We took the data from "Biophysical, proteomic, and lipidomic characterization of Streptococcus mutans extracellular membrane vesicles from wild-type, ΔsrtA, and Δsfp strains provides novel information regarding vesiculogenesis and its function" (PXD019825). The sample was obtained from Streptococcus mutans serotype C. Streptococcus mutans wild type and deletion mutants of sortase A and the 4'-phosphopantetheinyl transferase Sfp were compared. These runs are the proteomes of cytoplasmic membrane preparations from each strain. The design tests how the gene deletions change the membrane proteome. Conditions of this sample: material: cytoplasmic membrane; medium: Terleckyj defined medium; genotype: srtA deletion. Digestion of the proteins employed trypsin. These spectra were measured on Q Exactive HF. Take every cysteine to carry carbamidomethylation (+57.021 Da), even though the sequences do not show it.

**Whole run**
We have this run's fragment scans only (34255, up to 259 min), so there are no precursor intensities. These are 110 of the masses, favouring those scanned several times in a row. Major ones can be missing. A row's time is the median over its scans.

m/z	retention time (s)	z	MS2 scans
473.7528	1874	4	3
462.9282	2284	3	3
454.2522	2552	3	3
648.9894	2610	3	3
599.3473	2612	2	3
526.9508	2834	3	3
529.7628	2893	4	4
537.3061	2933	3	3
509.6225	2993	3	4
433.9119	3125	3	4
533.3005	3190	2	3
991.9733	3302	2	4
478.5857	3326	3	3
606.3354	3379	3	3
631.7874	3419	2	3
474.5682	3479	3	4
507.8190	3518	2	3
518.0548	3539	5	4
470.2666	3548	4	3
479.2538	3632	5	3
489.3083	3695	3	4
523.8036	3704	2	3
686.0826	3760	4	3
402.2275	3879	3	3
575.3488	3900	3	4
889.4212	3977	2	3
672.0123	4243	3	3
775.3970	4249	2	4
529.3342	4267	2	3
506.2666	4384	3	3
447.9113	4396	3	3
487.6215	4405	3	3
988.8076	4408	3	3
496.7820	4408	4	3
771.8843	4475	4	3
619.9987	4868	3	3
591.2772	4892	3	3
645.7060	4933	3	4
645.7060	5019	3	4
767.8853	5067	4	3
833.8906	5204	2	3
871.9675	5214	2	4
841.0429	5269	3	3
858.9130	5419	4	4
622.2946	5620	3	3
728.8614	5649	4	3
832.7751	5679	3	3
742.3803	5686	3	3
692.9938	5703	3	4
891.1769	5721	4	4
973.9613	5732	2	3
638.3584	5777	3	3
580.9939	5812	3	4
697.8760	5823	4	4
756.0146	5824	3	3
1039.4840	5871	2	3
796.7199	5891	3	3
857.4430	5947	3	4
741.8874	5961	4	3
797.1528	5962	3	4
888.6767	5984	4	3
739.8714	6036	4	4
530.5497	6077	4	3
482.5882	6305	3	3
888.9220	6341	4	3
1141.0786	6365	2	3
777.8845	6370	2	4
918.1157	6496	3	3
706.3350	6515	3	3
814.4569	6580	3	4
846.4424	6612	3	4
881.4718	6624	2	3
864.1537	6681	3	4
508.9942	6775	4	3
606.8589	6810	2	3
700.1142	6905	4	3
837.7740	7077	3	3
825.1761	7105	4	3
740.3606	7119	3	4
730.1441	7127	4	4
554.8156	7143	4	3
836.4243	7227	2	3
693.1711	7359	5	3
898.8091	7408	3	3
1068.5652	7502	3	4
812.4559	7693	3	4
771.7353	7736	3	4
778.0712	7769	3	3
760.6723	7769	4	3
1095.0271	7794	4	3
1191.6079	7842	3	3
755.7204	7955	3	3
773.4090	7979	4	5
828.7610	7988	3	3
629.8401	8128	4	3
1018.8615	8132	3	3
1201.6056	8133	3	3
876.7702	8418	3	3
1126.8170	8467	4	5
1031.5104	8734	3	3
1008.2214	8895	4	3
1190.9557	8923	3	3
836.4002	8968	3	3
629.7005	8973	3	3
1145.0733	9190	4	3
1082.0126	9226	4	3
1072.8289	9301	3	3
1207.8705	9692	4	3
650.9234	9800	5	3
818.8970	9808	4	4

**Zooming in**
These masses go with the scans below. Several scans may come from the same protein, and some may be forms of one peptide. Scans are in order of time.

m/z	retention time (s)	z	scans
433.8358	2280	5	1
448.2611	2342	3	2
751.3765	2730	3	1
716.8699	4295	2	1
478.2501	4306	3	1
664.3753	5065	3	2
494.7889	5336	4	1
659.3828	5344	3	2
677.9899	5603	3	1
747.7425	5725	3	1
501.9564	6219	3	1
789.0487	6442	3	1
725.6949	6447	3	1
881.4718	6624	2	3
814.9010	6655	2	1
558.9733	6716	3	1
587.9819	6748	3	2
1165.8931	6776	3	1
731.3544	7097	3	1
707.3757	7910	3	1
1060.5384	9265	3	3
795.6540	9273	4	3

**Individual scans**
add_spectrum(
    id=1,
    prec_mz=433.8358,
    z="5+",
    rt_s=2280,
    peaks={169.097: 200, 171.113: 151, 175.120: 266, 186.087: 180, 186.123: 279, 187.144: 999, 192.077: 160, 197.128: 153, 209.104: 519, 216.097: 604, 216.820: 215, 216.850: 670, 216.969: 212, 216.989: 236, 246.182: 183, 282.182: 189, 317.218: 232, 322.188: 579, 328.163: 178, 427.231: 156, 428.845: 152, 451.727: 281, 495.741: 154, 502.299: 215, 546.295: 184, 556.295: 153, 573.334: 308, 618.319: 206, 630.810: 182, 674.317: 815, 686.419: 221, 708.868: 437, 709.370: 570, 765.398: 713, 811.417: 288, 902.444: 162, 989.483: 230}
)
Peptide call: TNVLAHIGVGQDHHIAGQAVK (90%)
Labelled peaks: 246.182 (y2+), 317.218 (y3+), 502.299 (y5+), 573.334 (y6+), 686.419 (y7+), 708.868 (y14++), 556.295 (y16+++), 216.097 (b2+), 322.188 (int(LAH)), 328.163 (int(AGQA)), 709.370 (y14++ isotope)

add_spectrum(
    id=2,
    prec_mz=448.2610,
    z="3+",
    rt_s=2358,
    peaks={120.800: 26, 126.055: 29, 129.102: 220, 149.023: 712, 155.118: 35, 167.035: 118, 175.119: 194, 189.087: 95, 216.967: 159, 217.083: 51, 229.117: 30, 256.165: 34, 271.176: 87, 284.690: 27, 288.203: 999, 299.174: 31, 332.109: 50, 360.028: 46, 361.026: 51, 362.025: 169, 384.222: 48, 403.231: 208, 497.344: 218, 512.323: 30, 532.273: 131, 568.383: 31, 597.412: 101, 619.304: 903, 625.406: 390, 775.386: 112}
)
Peptide call: KILAAAGVSEDIR (99%)
Labelled peaks: 175.119 (y1+), 288.203 (y2+), 403.231 (y3+), 532.273 (y4+), 619.304 (y5+), 775.386 (y7+), 497.344 (b5+), 568.383 (b6+), 284.690 (b6++), 625.406 (b7+), 271.176 (y2-NH3+), 597.412 (a7+), 189.087 (int(SE-CO)), 217.083 (int(SE)), 229.117 (int(DI)), 256.165 (int(LAA)), 299.174 (int(AAGV)), 332.109 (int(SED))

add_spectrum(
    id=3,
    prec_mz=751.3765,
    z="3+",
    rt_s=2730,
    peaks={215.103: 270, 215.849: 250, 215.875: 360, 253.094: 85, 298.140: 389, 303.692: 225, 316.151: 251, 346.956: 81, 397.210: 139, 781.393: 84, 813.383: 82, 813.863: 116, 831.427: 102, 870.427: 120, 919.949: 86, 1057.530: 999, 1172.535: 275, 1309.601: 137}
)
Peptide call: unidentified

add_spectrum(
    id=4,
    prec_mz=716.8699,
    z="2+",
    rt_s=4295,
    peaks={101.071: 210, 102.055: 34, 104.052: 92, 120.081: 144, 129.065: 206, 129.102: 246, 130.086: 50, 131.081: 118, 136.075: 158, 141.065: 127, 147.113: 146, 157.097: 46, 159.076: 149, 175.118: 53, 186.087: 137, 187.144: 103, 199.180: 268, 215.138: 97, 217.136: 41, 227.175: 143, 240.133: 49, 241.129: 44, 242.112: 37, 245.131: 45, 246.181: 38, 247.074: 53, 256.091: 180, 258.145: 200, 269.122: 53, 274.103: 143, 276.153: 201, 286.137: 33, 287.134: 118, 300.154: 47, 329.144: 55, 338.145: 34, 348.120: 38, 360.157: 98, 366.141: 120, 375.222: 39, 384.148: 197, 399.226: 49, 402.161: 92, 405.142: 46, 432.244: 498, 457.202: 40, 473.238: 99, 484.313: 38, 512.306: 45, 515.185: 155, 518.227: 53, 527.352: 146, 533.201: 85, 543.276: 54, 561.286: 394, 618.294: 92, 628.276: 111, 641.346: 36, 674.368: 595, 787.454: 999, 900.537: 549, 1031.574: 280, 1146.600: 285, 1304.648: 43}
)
Peptide call: GAGTDMIIIEGVEK (99%)
Labelled peaks: 147.113 (y1+), 276.153 (y2+), 375.222 (y3+), 432.244 (y4+), 561.286 (y5+), 674.368 (y6+), 787.454 (y7+), 900.537 (y8+), 1031.574 (y9+), 1146.600 (y10+), 129.065 (b2+), 186.087 (b3+), 287.134 (b4+), 402.161 (b5+), 533.201 (b6+), 129.102 (y1-H2O+), 130.086 (y1-NH3+), 258.145 (y2-H2O+), 543.276 (y5-H2O+), 269.122 (b4-H2O+), 384.148 (b5-H2O+), 515.185 (b6-H2O+), 628.276 (b7-H2O+), 101.071 (a2+), 131.081 (int(GT-CO)), 141.065 (int(GT-H2O)), 157.097 (int(GV)), 159.076 (int(GT)), 199.180 (int(II-CO)), 217.136 (int(MI-CO)), 227.175 (int(II)), 245.131 (int(MI)), 247.074 (int(DM)), 256.091 (int(GTD-H2O)), 274.103 (int(GTD)), 286.137 (int(EGV)), 300.154 (int(IEG)), 348.120 (int(TDM)), 360.157 (int(DMI)), 405.142 (int(GTDM)), 473.238 (int(DMII)), 102.055 (Imm-E), 104.052 (Imm-M)

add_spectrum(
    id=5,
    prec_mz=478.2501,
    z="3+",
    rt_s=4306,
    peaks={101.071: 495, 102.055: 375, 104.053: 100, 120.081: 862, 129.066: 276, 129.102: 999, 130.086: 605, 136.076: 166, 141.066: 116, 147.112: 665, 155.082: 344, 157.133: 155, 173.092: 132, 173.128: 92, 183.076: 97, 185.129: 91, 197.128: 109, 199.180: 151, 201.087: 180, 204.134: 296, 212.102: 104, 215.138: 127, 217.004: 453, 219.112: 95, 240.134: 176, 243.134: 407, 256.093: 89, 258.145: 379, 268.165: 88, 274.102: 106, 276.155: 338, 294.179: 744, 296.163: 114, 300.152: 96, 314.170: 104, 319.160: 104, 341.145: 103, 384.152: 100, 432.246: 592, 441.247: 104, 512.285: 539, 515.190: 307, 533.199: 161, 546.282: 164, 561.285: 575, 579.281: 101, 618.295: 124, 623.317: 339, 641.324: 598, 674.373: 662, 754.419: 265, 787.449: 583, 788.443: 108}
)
Same neutral mass as scan 4, at another charge and at about the same time. Recurring here: scan 4's b2+, b6+, y1+, y2+, y4+, y5+, y6+ and y7+.
Peptide call: GAGTDMIIIEGVEK (99%)
Labelled peaks: 147.112 (y1+), 276.155 (y2+), 432.246 (y4+), 561.285 (y5+), 674.373 (y6+), 787.449 (y7+), 129.066 (b2+), 533.199 (b6+), 129.102 (y1-H2O+), 130.086 (y1-NH3+), 258.145 (y2-H2O+), 384.152 (b5-H2O+), 515.190 (b6-H2O+), 101.071 (a2+), 256.093 (int(GTD-H2O)), 274.102 (int(GTD)), 102.055 (Imm-E), 104.053 (Imm-M)
Likely co-fragmented peptide: EALEAFFK [z=2] - 201.087 (b2+), 294.179 (y2+), 314.170 (b3+), 441.247 (y3+), 512.285 (y4+), 641.324 (y5+)

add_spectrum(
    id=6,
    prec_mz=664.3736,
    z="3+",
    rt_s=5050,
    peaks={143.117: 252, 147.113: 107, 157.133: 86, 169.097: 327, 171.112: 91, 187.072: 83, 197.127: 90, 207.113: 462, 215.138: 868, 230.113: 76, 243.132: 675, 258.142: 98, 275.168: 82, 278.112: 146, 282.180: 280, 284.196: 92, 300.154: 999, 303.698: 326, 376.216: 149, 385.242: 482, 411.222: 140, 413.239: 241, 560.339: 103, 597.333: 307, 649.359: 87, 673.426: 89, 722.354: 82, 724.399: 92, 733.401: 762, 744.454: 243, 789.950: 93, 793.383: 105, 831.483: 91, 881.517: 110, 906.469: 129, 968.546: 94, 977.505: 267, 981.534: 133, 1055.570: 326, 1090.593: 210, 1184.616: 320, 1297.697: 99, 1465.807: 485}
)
Peptide call: LEGIIPALESSHAIALTQK (90%)
Labelled peaks: 147.113 (y1+), 275.168 (y2+), 376.216 (y3+), 560.339 (y5+), 673.426 (y6+), 744.454 (y7+), 881.517 (y8+), 968.546 (y9+), 1055.570 (y10+), 1184.616 (y11+), 1297.697 (y12+), 649.359 (y12++), 1465.807 (y14+), 733.401 (y14++), 789.950 (y15++), 243.132 (b2+), 300.154 (b3+), 413.239 (b4+), 258.142 (y2-NH3+), 724.399 (y14-H2O++), 215.138 (a2+), 385.242 (a4+), 143.117 (int(GI-CO)), 169.097 (int(PA)), 171.112 (int(GI)), 187.072 (int(EG)), 230.113 (int(TQ)), 282.180 (int(IPA)), 284.196 (int(GII)), 411.222 (int(PALE))

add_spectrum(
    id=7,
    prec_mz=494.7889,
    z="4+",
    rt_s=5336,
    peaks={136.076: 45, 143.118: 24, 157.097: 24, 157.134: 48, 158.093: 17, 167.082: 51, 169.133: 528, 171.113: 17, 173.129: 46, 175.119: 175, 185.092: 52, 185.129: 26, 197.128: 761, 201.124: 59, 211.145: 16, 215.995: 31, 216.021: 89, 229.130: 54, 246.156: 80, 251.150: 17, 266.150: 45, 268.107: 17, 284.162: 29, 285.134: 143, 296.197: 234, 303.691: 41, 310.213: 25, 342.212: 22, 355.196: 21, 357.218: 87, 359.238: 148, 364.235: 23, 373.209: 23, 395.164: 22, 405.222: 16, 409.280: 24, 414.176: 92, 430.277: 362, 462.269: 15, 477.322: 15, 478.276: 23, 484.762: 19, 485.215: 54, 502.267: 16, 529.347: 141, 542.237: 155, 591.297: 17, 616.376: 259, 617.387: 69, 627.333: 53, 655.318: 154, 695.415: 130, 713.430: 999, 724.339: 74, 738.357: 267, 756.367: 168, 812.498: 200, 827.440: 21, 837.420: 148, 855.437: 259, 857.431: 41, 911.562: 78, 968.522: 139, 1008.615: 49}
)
Peptide call: FHEAGITVIPVVPSVALAR (99%)
Labelled peaks: 175.119 (y1+), 246.156 (y2+), 359.238 (y3+), 430.277 (y4+), 529.347 (y5+), 616.376 (y6+), 713.430 (y7+), 357.218 (y7++), 812.498 (y8+), 911.562 (y9+), 1008.615 (y10+), 285.134 (b2+), 414.176 (b3+), 485.215 (b4+), 542.237 (b5+), 655.318 (b6+), 756.367 (b7+), 855.437 (b8+), 968.522 (b9+), 484.762 (b9++), 158.093 (y1-NH3+), 229.130 (y2-NH3+), 342.212 (y3-NH3+), 695.415 (y7-H2O+), 738.357 (b7-H2O+), 837.420 (b8-H2O+), 827.440 (a8+), 143.118 (int(GI-CO)), 157.097 (int(PS-CO)), 157.134 (int(AL-CO)), 167.082 (int(PS-H2O)), 169.133 (int(PV-CO)), 171.113 (int(GI)), 173.129 (int(TV-CO)), 185.092 (int(PS)), 185.129 (int(AL)), 197.128 (int(PV)), 201.124 (int(TV)), 211.145 (int(IP)), 266.150 (int(VPS-H2O)), 284.162 (int(VPS)), 296.197 (int(PVV)), 310.213 (int(VIP)), 355.196 (int(PSVA)), 395.164 (int(HEAG)), 409.280 (int(VIPV))

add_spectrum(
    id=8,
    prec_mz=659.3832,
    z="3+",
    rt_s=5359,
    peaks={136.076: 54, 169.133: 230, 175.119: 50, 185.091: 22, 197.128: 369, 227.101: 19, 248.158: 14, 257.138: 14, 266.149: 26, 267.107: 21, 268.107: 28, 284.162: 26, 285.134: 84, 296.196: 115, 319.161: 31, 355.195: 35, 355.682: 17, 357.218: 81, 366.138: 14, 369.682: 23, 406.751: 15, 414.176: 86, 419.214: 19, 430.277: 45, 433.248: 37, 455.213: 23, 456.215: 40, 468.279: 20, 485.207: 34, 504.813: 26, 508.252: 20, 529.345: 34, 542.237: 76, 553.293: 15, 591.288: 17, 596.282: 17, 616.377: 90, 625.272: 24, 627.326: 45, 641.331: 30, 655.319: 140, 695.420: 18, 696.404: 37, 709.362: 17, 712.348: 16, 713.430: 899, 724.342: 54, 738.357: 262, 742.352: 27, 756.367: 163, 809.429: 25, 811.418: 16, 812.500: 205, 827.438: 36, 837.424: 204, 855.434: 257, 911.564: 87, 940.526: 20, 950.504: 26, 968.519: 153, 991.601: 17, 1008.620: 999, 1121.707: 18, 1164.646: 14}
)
The same neutral mass as scan 7, in a different charge state and at about the same time. Recurring here: that scan's y4+, y5+, y6+, y7+, y7++, y8+, y9+ and y10+.
Peptide call: FHEAGITVIPVVPSVALAR (99%)
Labelled peaks: 175.119 (y1+), 430.277 (y4+), 529.345 (y5+), 616.377 (y6+), 713.430 (y7+), 357.218 (y7++), 812.500 (y8+), 406.751 (y8++), 911.564 (y9+), 1008.620 (y10+), 504.813 (y10++), 1121.707 (y11+), 285.134 (b2+), 414.176 (b3+), 542.237 (b5+), 655.319 (b6+), 756.367 (b7+), 855.434 (b8+), 968.519 (b9+), 1164.646 (b11+), 695.420 (y7-H2O+), 696.404 (y7-NH3+), 991.601 (y10-NH3+), 319.161 (b6-H2O++), 738.357 (b7-H2O+), 369.682 (b7-H2O++), 837.424 (b8-H2O+), 419.214 (b8-H2O++), 950.504 (b9-H2O+), 257.138 (a2+), 627.326 (a6+), 827.438 (a8+), 940.526 (a9+), 169.133 (int(PV-CO)), 185.091 (int(PS)), 197.128 (int(PV)), 266.149 (int(VPS-H2O)), 267.107 (int(HE)), 284.162 (int(VPS)), 296.196 (int(PVV)), 355.195 (int(PSVA)), 468.279 (int(PSVAL))

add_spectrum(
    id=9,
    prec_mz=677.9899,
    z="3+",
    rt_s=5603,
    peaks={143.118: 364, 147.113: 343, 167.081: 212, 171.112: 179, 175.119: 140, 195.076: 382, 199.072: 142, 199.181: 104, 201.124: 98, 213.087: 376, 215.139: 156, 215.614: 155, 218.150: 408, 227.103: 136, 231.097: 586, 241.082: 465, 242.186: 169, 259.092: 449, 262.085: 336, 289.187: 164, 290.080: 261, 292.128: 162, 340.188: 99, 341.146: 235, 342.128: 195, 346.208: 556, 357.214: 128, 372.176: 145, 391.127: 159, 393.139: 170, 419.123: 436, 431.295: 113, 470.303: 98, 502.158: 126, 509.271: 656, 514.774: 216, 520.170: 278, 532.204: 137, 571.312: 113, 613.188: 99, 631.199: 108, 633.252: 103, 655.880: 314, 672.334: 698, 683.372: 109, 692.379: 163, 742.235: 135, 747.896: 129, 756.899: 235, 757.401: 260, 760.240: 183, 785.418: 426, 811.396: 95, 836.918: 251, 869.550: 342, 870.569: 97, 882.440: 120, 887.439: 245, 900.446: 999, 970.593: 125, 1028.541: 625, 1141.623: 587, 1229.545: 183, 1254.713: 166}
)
Peptide call: EETCEEILKDLYYGAAK (99%)
Labelled peaks: 147.113 (y1+), 218.150 (y2+), 289.187 (y3+), 346.208 (y4+), 509.271 (y5+), 672.334 (y6+), 785.418 (y7+), 900.446 (y8+), 1028.541 (y9+), 514.774 (y9++), 1141.623 (y10+), 571.312 (y10++), 1254.713 (y11+), 692.379 (y12++), 756.899 (y13++), 836.918 (y14++), 887.439 (y15++), 259.092 (b2+), 520.170 (b4+), 201.124 (y2-NH3+), 882.440 (y8-H2O+), 683.372 (y12-H2O++), 747.896 (y13-H2O++), 241.082 (b2-H2O+), 342.128 (b3-H2O+), 502.158 (b4-H2O+), 631.199 (b5-H2O+), 760.240 (b6-H2O+), 1229.545 (b10-H2O+), 231.097 (a2+), 242.186 (int(LK)), 262.085 (int(TC)), 290.080 (int(CE)), 292.128 (int(YGA)), 357.214 (int(LKD)), 372.176 (int(EEI)), 391.127 (int(ETC)), 419.123 (int(CEE)), 532.204 (int(CEEI)), 757.401 (y13++ isotope)

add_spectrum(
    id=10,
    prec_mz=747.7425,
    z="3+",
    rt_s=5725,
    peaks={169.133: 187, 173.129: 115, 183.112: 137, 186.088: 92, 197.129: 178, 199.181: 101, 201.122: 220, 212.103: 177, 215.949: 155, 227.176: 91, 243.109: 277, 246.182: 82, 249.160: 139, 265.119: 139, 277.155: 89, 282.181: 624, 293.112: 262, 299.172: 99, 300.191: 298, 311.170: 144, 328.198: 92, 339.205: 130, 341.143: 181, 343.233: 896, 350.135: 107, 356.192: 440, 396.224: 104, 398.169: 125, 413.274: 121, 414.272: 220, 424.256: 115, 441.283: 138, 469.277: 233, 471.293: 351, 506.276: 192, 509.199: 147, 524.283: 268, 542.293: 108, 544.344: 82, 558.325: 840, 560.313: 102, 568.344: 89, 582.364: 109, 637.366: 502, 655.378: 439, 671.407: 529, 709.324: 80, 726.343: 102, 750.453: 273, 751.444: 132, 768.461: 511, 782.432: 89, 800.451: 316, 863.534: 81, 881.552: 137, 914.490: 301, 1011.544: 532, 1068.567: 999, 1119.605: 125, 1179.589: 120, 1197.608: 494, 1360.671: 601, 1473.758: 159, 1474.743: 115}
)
Peptide call: ISVLGGQIIYEGPNELSGAPVK (99%)
Labelled peaks: 246.182 (y2+), 343.233 (y3+), 414.272 (y4+), 471.293 (y5+), 558.325 (y6+), 671.407 (y7+), 800.451 (y8+), 914.490 (y9+), 1011.544 (y10+), 506.276 (y10++), 1068.567 (y11+), 1197.608 (y12+), 1360.671 (y13+), 1473.758 (y14+), 201.122 (b2+), 300.191 (b3+), 413.274 (b4+), 655.378 (b7+), 768.461 (b8+), 881.552 (b9+), 782.432 (y8-H2O+), 1179.589 (y12-H2O+), 183.112 (b2-H2O+), 282.181 (b3-H2O+), 637.366 (b7-H2O+), 750.453 (b8-H2O+), 863.534 (b9-H2O+), 173.129 (a2+), 169.133 (int(PV-CO)), 186.088 (int(GQ)), 197.129 (int(PV)), 199.181 (int(II-CO)), 212.103 (int(PN)), 227.176 (int(II)), 243.109 (int(GGQ)), 249.160 (int(IY-CO)), 265.119 (int(YE-CO)), 277.155 (int(IY)), 293.112 (int(YE)), 299.172 (int(GQI)), 341.143 (int(PNE)), 350.135 (int(YEG)), 356.192 (int(LGGQ)), 398.169 (int(EGPN))

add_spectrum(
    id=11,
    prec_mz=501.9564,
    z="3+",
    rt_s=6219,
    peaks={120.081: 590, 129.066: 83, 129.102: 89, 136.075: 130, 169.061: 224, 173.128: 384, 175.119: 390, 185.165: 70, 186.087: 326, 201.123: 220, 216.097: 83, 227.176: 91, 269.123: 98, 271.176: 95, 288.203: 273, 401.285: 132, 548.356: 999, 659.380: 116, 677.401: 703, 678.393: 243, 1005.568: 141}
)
Peptide call: GQTVITNIEFILR (99%)
Labelled peaks: 175.119 (y1+), 288.203 (y2+), 401.285 (y3+), 548.356 (y4+), 677.401 (y5+), 1005.568 (y8+), 186.087 (b2+), 271.176 (y2-NH3+), 659.380 (y5-H2O+), 169.061 (b2-NH3+), 269.123 (b3-H2O+), 173.128 (int(TV-CO)), 201.123 (int(TV)), 216.097 (int(TN)), 227.176 (int(IL)), 120.081 (Imm-F)

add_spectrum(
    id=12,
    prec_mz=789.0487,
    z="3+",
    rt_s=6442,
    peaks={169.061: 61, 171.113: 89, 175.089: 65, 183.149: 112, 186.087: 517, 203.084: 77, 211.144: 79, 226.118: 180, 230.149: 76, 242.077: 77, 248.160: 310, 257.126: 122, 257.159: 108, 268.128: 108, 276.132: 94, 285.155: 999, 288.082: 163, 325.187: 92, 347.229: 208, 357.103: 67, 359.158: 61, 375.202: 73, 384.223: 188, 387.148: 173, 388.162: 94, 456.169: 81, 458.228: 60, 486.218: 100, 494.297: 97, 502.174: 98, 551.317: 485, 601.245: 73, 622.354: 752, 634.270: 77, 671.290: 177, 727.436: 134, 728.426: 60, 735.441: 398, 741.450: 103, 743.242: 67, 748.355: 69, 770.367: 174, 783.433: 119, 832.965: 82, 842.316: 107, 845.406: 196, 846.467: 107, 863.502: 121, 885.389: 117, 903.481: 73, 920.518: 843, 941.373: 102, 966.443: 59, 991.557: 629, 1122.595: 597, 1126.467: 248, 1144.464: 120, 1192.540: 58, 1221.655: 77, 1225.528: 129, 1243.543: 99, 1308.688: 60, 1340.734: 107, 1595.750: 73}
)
Peptide call: NAVVDGDVDN(+0.98)GSVMAGQIAGFVTK (95%)
Labelled peaks: 248.160 (y2+), 347.229 (y3+), 494.297 (y4+), 551.317 (y5+), 622.354 (y6+), 735.441 (y7+), 863.502 (y8+), 920.518 (y9+), 991.557 (y10+), 1122.595 (y11+), 1221.655 (y12+), 1308.688 (y13+), 1595.750 (y16+), 186.087 (b2+), 285.155 (b3+), 384.223 (b4+), 671.290 (b7+), 770.367 (b8+), 885.389 (b9+), 1144.464 (b12+), 1243.543 (b13+), 230.149 (y2-H2O+), 846.467 (y8-NH3+), 903.481 (y9-NH3+), 169.061 (b2-NH3+), 268.128 (b3-NH3+), 1126.467 (b12-H2O+), 1225.528 (b13-H2O+), 257.159 (a3+), 171.113 (int(AV)), 175.089 (int(MA-CO)), 203.084 (int(MA)), 257.126 (int(AGQ)), 276.132 (int(AGF)), 288.082 (int(DGD)), 359.158 (int(N(+0.98)GSV)), 375.202 (int(AGFV)), 387.148 (int(VDGD)), 388.162 (int(MAGQ))

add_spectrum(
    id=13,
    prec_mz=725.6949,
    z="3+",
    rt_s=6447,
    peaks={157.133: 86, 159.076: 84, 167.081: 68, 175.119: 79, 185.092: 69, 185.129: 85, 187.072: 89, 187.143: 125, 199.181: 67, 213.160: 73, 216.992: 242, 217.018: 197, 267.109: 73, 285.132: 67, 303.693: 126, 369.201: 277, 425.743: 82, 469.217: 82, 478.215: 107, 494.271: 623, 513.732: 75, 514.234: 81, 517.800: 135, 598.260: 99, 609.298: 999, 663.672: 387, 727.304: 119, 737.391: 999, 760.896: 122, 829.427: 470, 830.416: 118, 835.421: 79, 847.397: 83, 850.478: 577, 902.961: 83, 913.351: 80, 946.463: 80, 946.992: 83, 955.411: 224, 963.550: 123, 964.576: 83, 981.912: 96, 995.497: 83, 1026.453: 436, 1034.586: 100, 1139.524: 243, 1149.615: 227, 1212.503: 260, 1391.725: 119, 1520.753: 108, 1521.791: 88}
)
Peptide call: ADPSFHEELDALLKDYVGR (99%)
Labelled peaks: 175.119 (y1+), 494.271 (y4+), 609.298 (y5+), 737.391 (y6+), 369.201 (y6++), 850.478 (y7+), 425.743 (y7++), 963.550 (y8+), 1034.586 (y9+), 517.800 (y9++), 1149.615 (y10+), 1391.725 (y12+), 760.896 (y13++), 829.427 (y14++), 902.961 (y15++), 946.463 (y16++), 663.672 (y17+++), 187.072 (b2+), 913.351 (b8+), 1026.453 (b9+), 513.732 (b9++), 1212.503 (b11+), 159.076 (a2+), 157.133 (int(AL-CO)), 167.081 (int(PS-H2O)), 185.092 (int(PS)), 185.129 (int(AL)), 267.109 (int(HE)), 285.132 (int(FH)), 469.217 (int(PSFH)), 598.260 (int(PSFHE)), 727.304 (int(PSFHEE)), 514.234 (b9++ isotope)

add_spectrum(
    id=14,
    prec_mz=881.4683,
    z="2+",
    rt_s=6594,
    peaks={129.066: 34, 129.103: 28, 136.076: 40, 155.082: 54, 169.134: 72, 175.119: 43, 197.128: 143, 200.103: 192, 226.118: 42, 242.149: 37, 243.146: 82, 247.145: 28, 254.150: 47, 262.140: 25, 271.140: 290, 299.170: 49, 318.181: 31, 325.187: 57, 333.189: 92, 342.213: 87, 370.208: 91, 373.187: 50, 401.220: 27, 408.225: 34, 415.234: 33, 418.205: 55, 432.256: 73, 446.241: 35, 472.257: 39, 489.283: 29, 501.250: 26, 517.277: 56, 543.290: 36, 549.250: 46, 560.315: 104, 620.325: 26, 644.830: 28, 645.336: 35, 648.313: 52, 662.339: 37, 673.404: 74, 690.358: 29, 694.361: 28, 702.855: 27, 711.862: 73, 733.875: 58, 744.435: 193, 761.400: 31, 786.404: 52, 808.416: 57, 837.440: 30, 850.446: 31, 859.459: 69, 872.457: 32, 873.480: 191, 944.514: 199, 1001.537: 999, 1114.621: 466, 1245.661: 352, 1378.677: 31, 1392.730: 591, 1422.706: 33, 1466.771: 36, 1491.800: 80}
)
Peptide call: GAAAVFMLGAEAIQVGTR (99%)
Labelled peaks: 175.119 (y1+), 333.189 (y3+), 432.256 (y4+), 560.315 (y5+), 673.404 (y6+), 744.435 (y7+), 873.480 (y8+), 944.514 (y9+), 1001.537 (y10+), 1114.621 (y11+), 1245.661 (y12+), 1392.730 (y13+), 1491.800 (y14+), 129.066 (b2+), 200.103 (b3+), 271.140 (b4+), 370.208 (b5+), 517.277 (b6+), 648.313 (b7+), 761.400 (b8+), 415.234 (y4-NH3+), 543.290 (y5-NH3+), 243.146 (a4+), 342.213 (a5+), 489.283 (a6+), 620.325 (a7+), 872.457 (precursor-H2O++), 242.149 (int(IQ)), 247.145 (int(VF)), 318.181 (int(AVF))

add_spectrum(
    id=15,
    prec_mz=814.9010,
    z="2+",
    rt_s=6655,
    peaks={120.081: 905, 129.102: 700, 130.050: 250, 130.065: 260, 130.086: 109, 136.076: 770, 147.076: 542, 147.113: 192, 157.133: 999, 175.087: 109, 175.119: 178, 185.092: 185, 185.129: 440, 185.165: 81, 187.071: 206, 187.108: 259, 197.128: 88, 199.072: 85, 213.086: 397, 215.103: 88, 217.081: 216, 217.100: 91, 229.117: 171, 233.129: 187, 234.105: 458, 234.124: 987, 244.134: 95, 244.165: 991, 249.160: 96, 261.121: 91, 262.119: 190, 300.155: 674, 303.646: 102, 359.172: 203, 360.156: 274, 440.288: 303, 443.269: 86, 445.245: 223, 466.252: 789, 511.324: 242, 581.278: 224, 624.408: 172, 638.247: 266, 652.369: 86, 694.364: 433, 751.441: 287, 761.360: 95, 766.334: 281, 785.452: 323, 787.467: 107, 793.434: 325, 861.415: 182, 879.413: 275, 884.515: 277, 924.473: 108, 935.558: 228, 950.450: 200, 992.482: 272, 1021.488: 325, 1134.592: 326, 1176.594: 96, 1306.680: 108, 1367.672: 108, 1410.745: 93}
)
Peptide call: NFPDFYDKLAALSQ (90%)
Labelled peaks: 147.076 (y1+), 234.105 (y2+), 1367.672 (y12+), 262.119 (b2+), 359.172 (b3+), 130.050 (y1-NH3+), 217.081 (y2-NH3+), 234.124 (a2+), 360.156 (int(FPD)), 638.247 (int(PDFYD)), 120.081 (Imm-F), 136.076 (Imm-Y)

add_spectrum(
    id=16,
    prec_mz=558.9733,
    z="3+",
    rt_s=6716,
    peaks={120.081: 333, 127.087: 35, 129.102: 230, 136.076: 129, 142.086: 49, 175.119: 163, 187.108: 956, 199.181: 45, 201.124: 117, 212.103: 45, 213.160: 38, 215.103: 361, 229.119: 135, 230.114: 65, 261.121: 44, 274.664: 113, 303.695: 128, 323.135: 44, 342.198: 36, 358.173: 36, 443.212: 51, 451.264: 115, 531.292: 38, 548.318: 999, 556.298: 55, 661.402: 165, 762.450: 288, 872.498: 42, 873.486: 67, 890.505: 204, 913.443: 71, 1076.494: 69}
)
Peptide call: DVLDLTQQTLPYLR (99%)
Labelled peaks: 175.119 (y1+), 451.264 (y3+), 548.318 (y4+), 274.664 (y4++), 661.402 (y5+), 762.450 (y6+), 890.505 (y7+), 215.103 (b2+), 443.212 (b4+), 556.298 (b5+), 531.292 (y4-NH3+), 872.498 (y7-H2O+), 873.486 (y7-NH3+), 187.108 (a2+), 201.124 (int(LD-CO)), 212.103 (int(TQ-H2O)), 213.160 (int(VL)), 229.119 (int(LD)), 230.114 (int(TQ)), 261.121 (int(PY)), 358.173 (int(TQQ)), 136.076 (Imm-Y)

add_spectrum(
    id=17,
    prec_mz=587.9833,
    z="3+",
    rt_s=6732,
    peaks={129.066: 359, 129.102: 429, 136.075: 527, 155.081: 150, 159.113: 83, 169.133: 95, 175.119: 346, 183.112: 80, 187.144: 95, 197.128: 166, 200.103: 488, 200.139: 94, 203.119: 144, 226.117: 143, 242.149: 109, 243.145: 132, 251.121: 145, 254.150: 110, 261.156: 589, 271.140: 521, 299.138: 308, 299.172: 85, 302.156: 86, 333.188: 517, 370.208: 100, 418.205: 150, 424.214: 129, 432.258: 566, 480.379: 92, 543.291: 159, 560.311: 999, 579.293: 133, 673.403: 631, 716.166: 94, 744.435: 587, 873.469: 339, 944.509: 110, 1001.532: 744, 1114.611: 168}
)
The same neutral mass as scan 14, at another charge, but 2 min later. Shared peaks include scan 14's y4+, y5+, y6+, y7+, y8+, y9+, y10+ and y11+.
Peptide call: GAAAVFMLGAEAIQVGTR (99%)
Labelled peaks: 175.119 (y1+), 333.188 (y3+), 432.258 (y4+), 560.311 (y5+), 673.403 (y6+), 744.435 (y7+), 873.469 (y8+), 944.509 (y9+), 1001.532 (y10+), 1114.611 (y11+), 129.066 (b2+), 200.103 (b3+), 271.140 (b4+), 370.208 (b5+), 543.291 (y5-NH3+), 243.145 (a4+), 242.149 (int(IQ))

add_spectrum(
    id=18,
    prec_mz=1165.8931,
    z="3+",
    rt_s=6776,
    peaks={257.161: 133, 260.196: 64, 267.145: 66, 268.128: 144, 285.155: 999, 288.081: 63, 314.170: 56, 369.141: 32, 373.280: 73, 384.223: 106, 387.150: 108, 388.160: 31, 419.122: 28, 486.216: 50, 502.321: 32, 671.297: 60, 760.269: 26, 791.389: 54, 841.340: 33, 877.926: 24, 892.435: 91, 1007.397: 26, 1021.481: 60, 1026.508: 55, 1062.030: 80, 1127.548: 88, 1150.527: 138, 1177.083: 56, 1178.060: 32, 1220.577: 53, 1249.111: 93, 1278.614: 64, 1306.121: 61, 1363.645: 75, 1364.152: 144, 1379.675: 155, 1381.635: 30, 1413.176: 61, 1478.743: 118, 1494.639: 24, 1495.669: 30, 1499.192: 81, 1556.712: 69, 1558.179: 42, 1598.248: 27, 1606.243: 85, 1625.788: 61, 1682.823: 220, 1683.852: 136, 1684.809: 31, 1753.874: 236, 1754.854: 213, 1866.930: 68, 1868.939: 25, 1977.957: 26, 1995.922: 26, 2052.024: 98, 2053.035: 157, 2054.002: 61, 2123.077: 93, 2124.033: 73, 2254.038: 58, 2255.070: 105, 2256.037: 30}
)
Relative to scan 12, the neutral mass is about 1130.53 Da heavier. Recurring here: scan 12's b3+, b4+ and b7+.
Peptide call: NAVVDGDVDNGSVMAGQIAGFVTKEETCEEILK (99%)
Labelled peaks: 260.196 (y2+), 373.280 (y3+), 502.321 (y4+), 791.389 (y6+), 892.435 (y7+), 1021.481 (y8+), 1150.527 (y9+), 1278.614 (y10+), 1379.675 (y11+), 1478.743 (y12+), 1625.788 (y13+), 1682.823 (y14+), 1753.874 (y15+), 1866.930 (y16+), 2052.024 (y18+), 1026.508 (y18++), 2123.077 (y19+), 1062.030 (y19++), 1127.548 (y20++), 1177.083 (y21++), 1220.577 (y22++), 1249.111 (y23++), 1306.121 (y24++), 1363.645 (y25++), 1413.176 (y26++), 1499.192 (y28++), 1556.712 (y29++), 1606.243 (y30++), 285.155 (b3+), 384.223 (b4+), 671.297 (b7+), 1977.957 (y17-NH3+), 267.145 (b3-H2O+), 268.128 (b3-NH3+), 257.161 (a3+), 288.081 (int(DGD)), 314.170 (int(VVD)), 387.150 (int(VDGD)), 388.160 (int(MAGQ)), 419.122 (int(CEE)), 1364.152 (y25++ isotope), 2053.035 (y18+ isotope)

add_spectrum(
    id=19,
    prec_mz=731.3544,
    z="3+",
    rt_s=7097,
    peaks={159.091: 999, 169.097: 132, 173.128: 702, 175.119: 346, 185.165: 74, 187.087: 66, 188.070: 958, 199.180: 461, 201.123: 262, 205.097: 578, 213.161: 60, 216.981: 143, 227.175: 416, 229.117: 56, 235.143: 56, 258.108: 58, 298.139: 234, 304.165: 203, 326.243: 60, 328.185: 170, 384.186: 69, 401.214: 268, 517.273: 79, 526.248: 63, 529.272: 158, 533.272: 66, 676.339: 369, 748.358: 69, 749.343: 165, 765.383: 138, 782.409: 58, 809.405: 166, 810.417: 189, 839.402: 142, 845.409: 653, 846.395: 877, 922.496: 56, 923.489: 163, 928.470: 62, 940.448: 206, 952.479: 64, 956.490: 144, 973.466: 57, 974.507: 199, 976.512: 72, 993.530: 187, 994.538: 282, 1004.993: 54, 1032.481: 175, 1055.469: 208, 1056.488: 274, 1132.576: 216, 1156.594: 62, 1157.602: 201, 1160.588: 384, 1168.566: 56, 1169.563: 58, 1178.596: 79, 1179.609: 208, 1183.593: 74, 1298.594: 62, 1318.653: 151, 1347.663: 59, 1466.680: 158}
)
Peptide call: no reliable match

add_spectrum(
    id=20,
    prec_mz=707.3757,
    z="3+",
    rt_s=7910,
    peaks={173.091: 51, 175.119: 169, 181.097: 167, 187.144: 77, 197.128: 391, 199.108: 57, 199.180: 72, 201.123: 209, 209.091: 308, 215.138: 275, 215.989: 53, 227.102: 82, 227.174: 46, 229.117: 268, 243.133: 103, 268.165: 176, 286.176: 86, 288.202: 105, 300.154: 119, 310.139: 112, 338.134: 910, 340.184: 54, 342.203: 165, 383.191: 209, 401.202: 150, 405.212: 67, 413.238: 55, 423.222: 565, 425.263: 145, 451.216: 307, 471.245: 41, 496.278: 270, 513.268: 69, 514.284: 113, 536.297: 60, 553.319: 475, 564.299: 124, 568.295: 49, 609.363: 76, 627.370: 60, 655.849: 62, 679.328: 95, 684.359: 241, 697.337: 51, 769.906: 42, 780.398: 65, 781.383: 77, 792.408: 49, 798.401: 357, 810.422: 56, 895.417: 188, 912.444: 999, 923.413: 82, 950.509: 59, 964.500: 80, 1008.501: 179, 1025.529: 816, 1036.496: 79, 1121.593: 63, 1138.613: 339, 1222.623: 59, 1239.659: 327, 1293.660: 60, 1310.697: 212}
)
Peptide call: EPEIIDIATLLNNMGAHIR (99%)
Labelled peaks: 175.119 (y1+), 288.202 (y2+), 425.263 (y3+), 553.319 (y5+), 684.359 (y6+), 798.401 (y7+), 912.444 (y8+), 1025.529 (y9+), 513.268 (y9++), 1138.613 (y10+), 1239.659 (y11+), 1310.697 (y12+), 655.849 (y12++), 769.906 (y14++), 227.102 (b2+), 697.337 (b6+), 810.422 (b7+), 536.297 (y5-NH3+), 895.417 (y8-NH3+), 1008.501 (y9-NH3+), 1121.593 (y10-NH3+), 1222.623 (y11-NH3+), 1293.660 (y12-NH3+), 209.091 (b2-H2O+), 338.134 (b3-H2O+), 451.216 (b4-H2O+), 564.299 (b5-H2O+), 679.328 (b6-H2O+), 792.408 (b7-H2O+), 964.500 (b9-H2O+), 199.108 (a2+), 173.091 (int(AT)), 187.144 (int(TL-CO)), 197.128 (int(TL-H2O)), 199.180 (int(II-CO)), 201.123 (int(ID-CO)), 215.138 (int(TL)), 227.174 (int(II)), 229.117 (int(ID)), 243.133 (int(EI)), 268.165 (int(IAT-H2O)), 286.176 (int(IAT)), 300.154 (int(DIA)), 340.184 (int(PEI)), 342.203 (int(IID)), 401.202 (int(DIAT)), 413.238 (int(IDIA)), 471.245 (int(EIID)), 568.295 (int(PEIID))

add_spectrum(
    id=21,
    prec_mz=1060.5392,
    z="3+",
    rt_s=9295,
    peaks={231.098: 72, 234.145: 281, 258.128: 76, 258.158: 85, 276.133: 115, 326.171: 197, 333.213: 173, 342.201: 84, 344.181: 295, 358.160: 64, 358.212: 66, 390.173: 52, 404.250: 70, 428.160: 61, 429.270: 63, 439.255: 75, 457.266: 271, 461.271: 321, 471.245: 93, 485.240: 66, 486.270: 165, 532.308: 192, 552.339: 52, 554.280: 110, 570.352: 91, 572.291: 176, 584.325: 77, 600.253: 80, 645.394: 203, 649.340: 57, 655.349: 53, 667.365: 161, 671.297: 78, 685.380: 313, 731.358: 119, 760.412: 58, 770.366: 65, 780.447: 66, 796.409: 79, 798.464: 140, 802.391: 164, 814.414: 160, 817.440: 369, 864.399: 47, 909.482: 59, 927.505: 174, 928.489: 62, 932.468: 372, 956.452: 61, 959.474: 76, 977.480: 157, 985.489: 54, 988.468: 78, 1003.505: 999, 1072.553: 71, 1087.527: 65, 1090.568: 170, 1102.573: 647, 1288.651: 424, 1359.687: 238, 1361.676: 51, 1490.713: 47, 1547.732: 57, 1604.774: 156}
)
Peptide call: ITELLDIEYPIFQGGMAWVADGDLAGAVSK (99%)
Labelled peaks: 234.145 (y2+), 333.213 (y3+), 404.250 (y4+), 461.271 (y5+), 532.308 (y6+), 645.394 (y7+), 760.412 (y8+), 817.440 (y9+), 932.468 (y10+), 1003.505 (y11+), 1102.573 (y12+), 1288.651 (y13+), 1359.687 (y14+), 1604.774 (y17+), 344.181 (b3+), 457.266 (b4+), 570.352 (b5+), 685.380 (b6+), 798.464 (b7+), 927.505 (b8+), 1090.568 (b9+), 985.489 (y11-H2O+), 326.171 (b3-H2O+), 439.255 (b4-H2O+), 552.339 (b5-H2O+), 667.365 (b6-H2O+), 780.447 (b7-H2O+), 1072.553 (b9-H2O+), 429.270 (a4+), 231.098 (int(TE)), 276.133 (int(FQ)), 342.201 (int(LLD)), 358.160 (int(DIE)), 358.212 (int(PIF)), 471.245 (int(ELLD)), 486.270 (int(PIFQ))

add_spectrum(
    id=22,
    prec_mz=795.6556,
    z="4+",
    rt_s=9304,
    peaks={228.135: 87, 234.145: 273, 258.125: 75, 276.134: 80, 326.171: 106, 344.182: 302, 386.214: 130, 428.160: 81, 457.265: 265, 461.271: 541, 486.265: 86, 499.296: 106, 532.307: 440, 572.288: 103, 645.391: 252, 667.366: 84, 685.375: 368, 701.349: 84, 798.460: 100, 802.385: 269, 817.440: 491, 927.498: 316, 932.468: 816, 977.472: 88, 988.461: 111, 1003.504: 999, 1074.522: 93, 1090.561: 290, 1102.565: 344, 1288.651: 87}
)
Same neutral mass as scan 21, at another charge and at about the same time. Shared peaks include that scan's y5+, y6+, y7+, y9+, y10+, y11+, y12+ and y13+.
Peptide call: ITELLDIEYPIFQGGMAWVADGDLAGAVSK (99%)
Labelled peaks: 234.145 (y2+), 461.271 (y5+), 532.307 (y6+), 645.391 (y7+), 817.440 (y9+), 932.468 (y10+), 1003.504 (y11+), 1102.565 (y12+), 1288.651 (y13+), 344.182 (b3+), 457.265 (b4+), 685.375 (b6+), 798.460 (b7+), 927.498 (b8+), 1090.561 (b9+), 326.171 (b3-H2O+), 667.366 (b6-H2O+), 228.135 (int(GAV)), 258.125 (int(AW)), 276.134 (int(FQ))

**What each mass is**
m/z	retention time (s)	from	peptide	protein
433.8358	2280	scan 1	TNVLAHIGVGQDHHIAGQAVK	lytS
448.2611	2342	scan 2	KILAAAGVSEDIR	rpsM
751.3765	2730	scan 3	unknown	-
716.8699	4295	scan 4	GAGTDMIIIEGVEK	murA2
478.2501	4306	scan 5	GAGTDMIIIEGVEK	murA2
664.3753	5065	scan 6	LEGIIPALESSHAIALTQK	trpB
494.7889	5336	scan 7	FHEAGITVIPVVPSVALAR	fabK
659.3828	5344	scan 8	FHEAGITVIPVVPSVALAR	fabK
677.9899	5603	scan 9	EETCEEILKDLYYGAAK	fabK
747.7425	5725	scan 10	ISVLGGQIIYEGPNELSGAPVK	murA2
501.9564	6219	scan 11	GQTVITNIEFILR	murA2
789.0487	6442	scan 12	NAVVDGDVDN(+0.98)GSVMAGQIAGFVTK	fabK
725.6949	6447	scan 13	ADPSFHEELDALLKDYVGR	trpB
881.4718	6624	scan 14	GAAAVFMLGAEAIQVGTR	fabK
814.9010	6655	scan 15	NFPDFYDKLAALSQ	Acyl-CoA thioesterase (A0AAX1K4R8)
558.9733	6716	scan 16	DVLDLTQQTLPYLR	lytS
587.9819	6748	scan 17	GAAAVFMLGAEAIQVGTR	fabK
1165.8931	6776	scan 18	NAVVDGDVDNGSVMAGQIAGFVTKEETCEEILK	fabK
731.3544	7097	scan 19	unknown	-
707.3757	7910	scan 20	EPEIIDIATLLNNMGAHIR	murA2
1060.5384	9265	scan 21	ITELLDIEYPIFQGGMAWVADGDLAGAVSK	fabK
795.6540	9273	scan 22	ITELLDIEYPIFQGGMAWVADGDLAGAVSK	fabK

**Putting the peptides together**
- Scans 1 and 16: 2 peptides of Sensor protein LytS (lytS, Q8DVB6). These scans cover residues 215-228 and 258-278 of its 580 residues.
- Scans 4, 5, 10, 11 and 20: 4 peptides of UDP-N-acetylglucosamine 1-carboxyvinyltransferase 2 (murA2, Q8DT24). These scans cover residues 190-222, 346-367 and 386-398 of its 419 residues.
- Scans 6 and 13: 2 peptides of Tryptophan synthase beta chain (trpB, Q8DVF3). These scans cover residues 40-58 and 347-365 of its 403 residues.
- Scans 7, 8, 9, 12, 14, 17, 18, 21 and 22: 6 peptides of Probable nitronate monooxygenase (fabK, A0AAX1K2D7). These scans cover residues 5-34, 106-124, 176-193 and 267-307 of its 321 residues.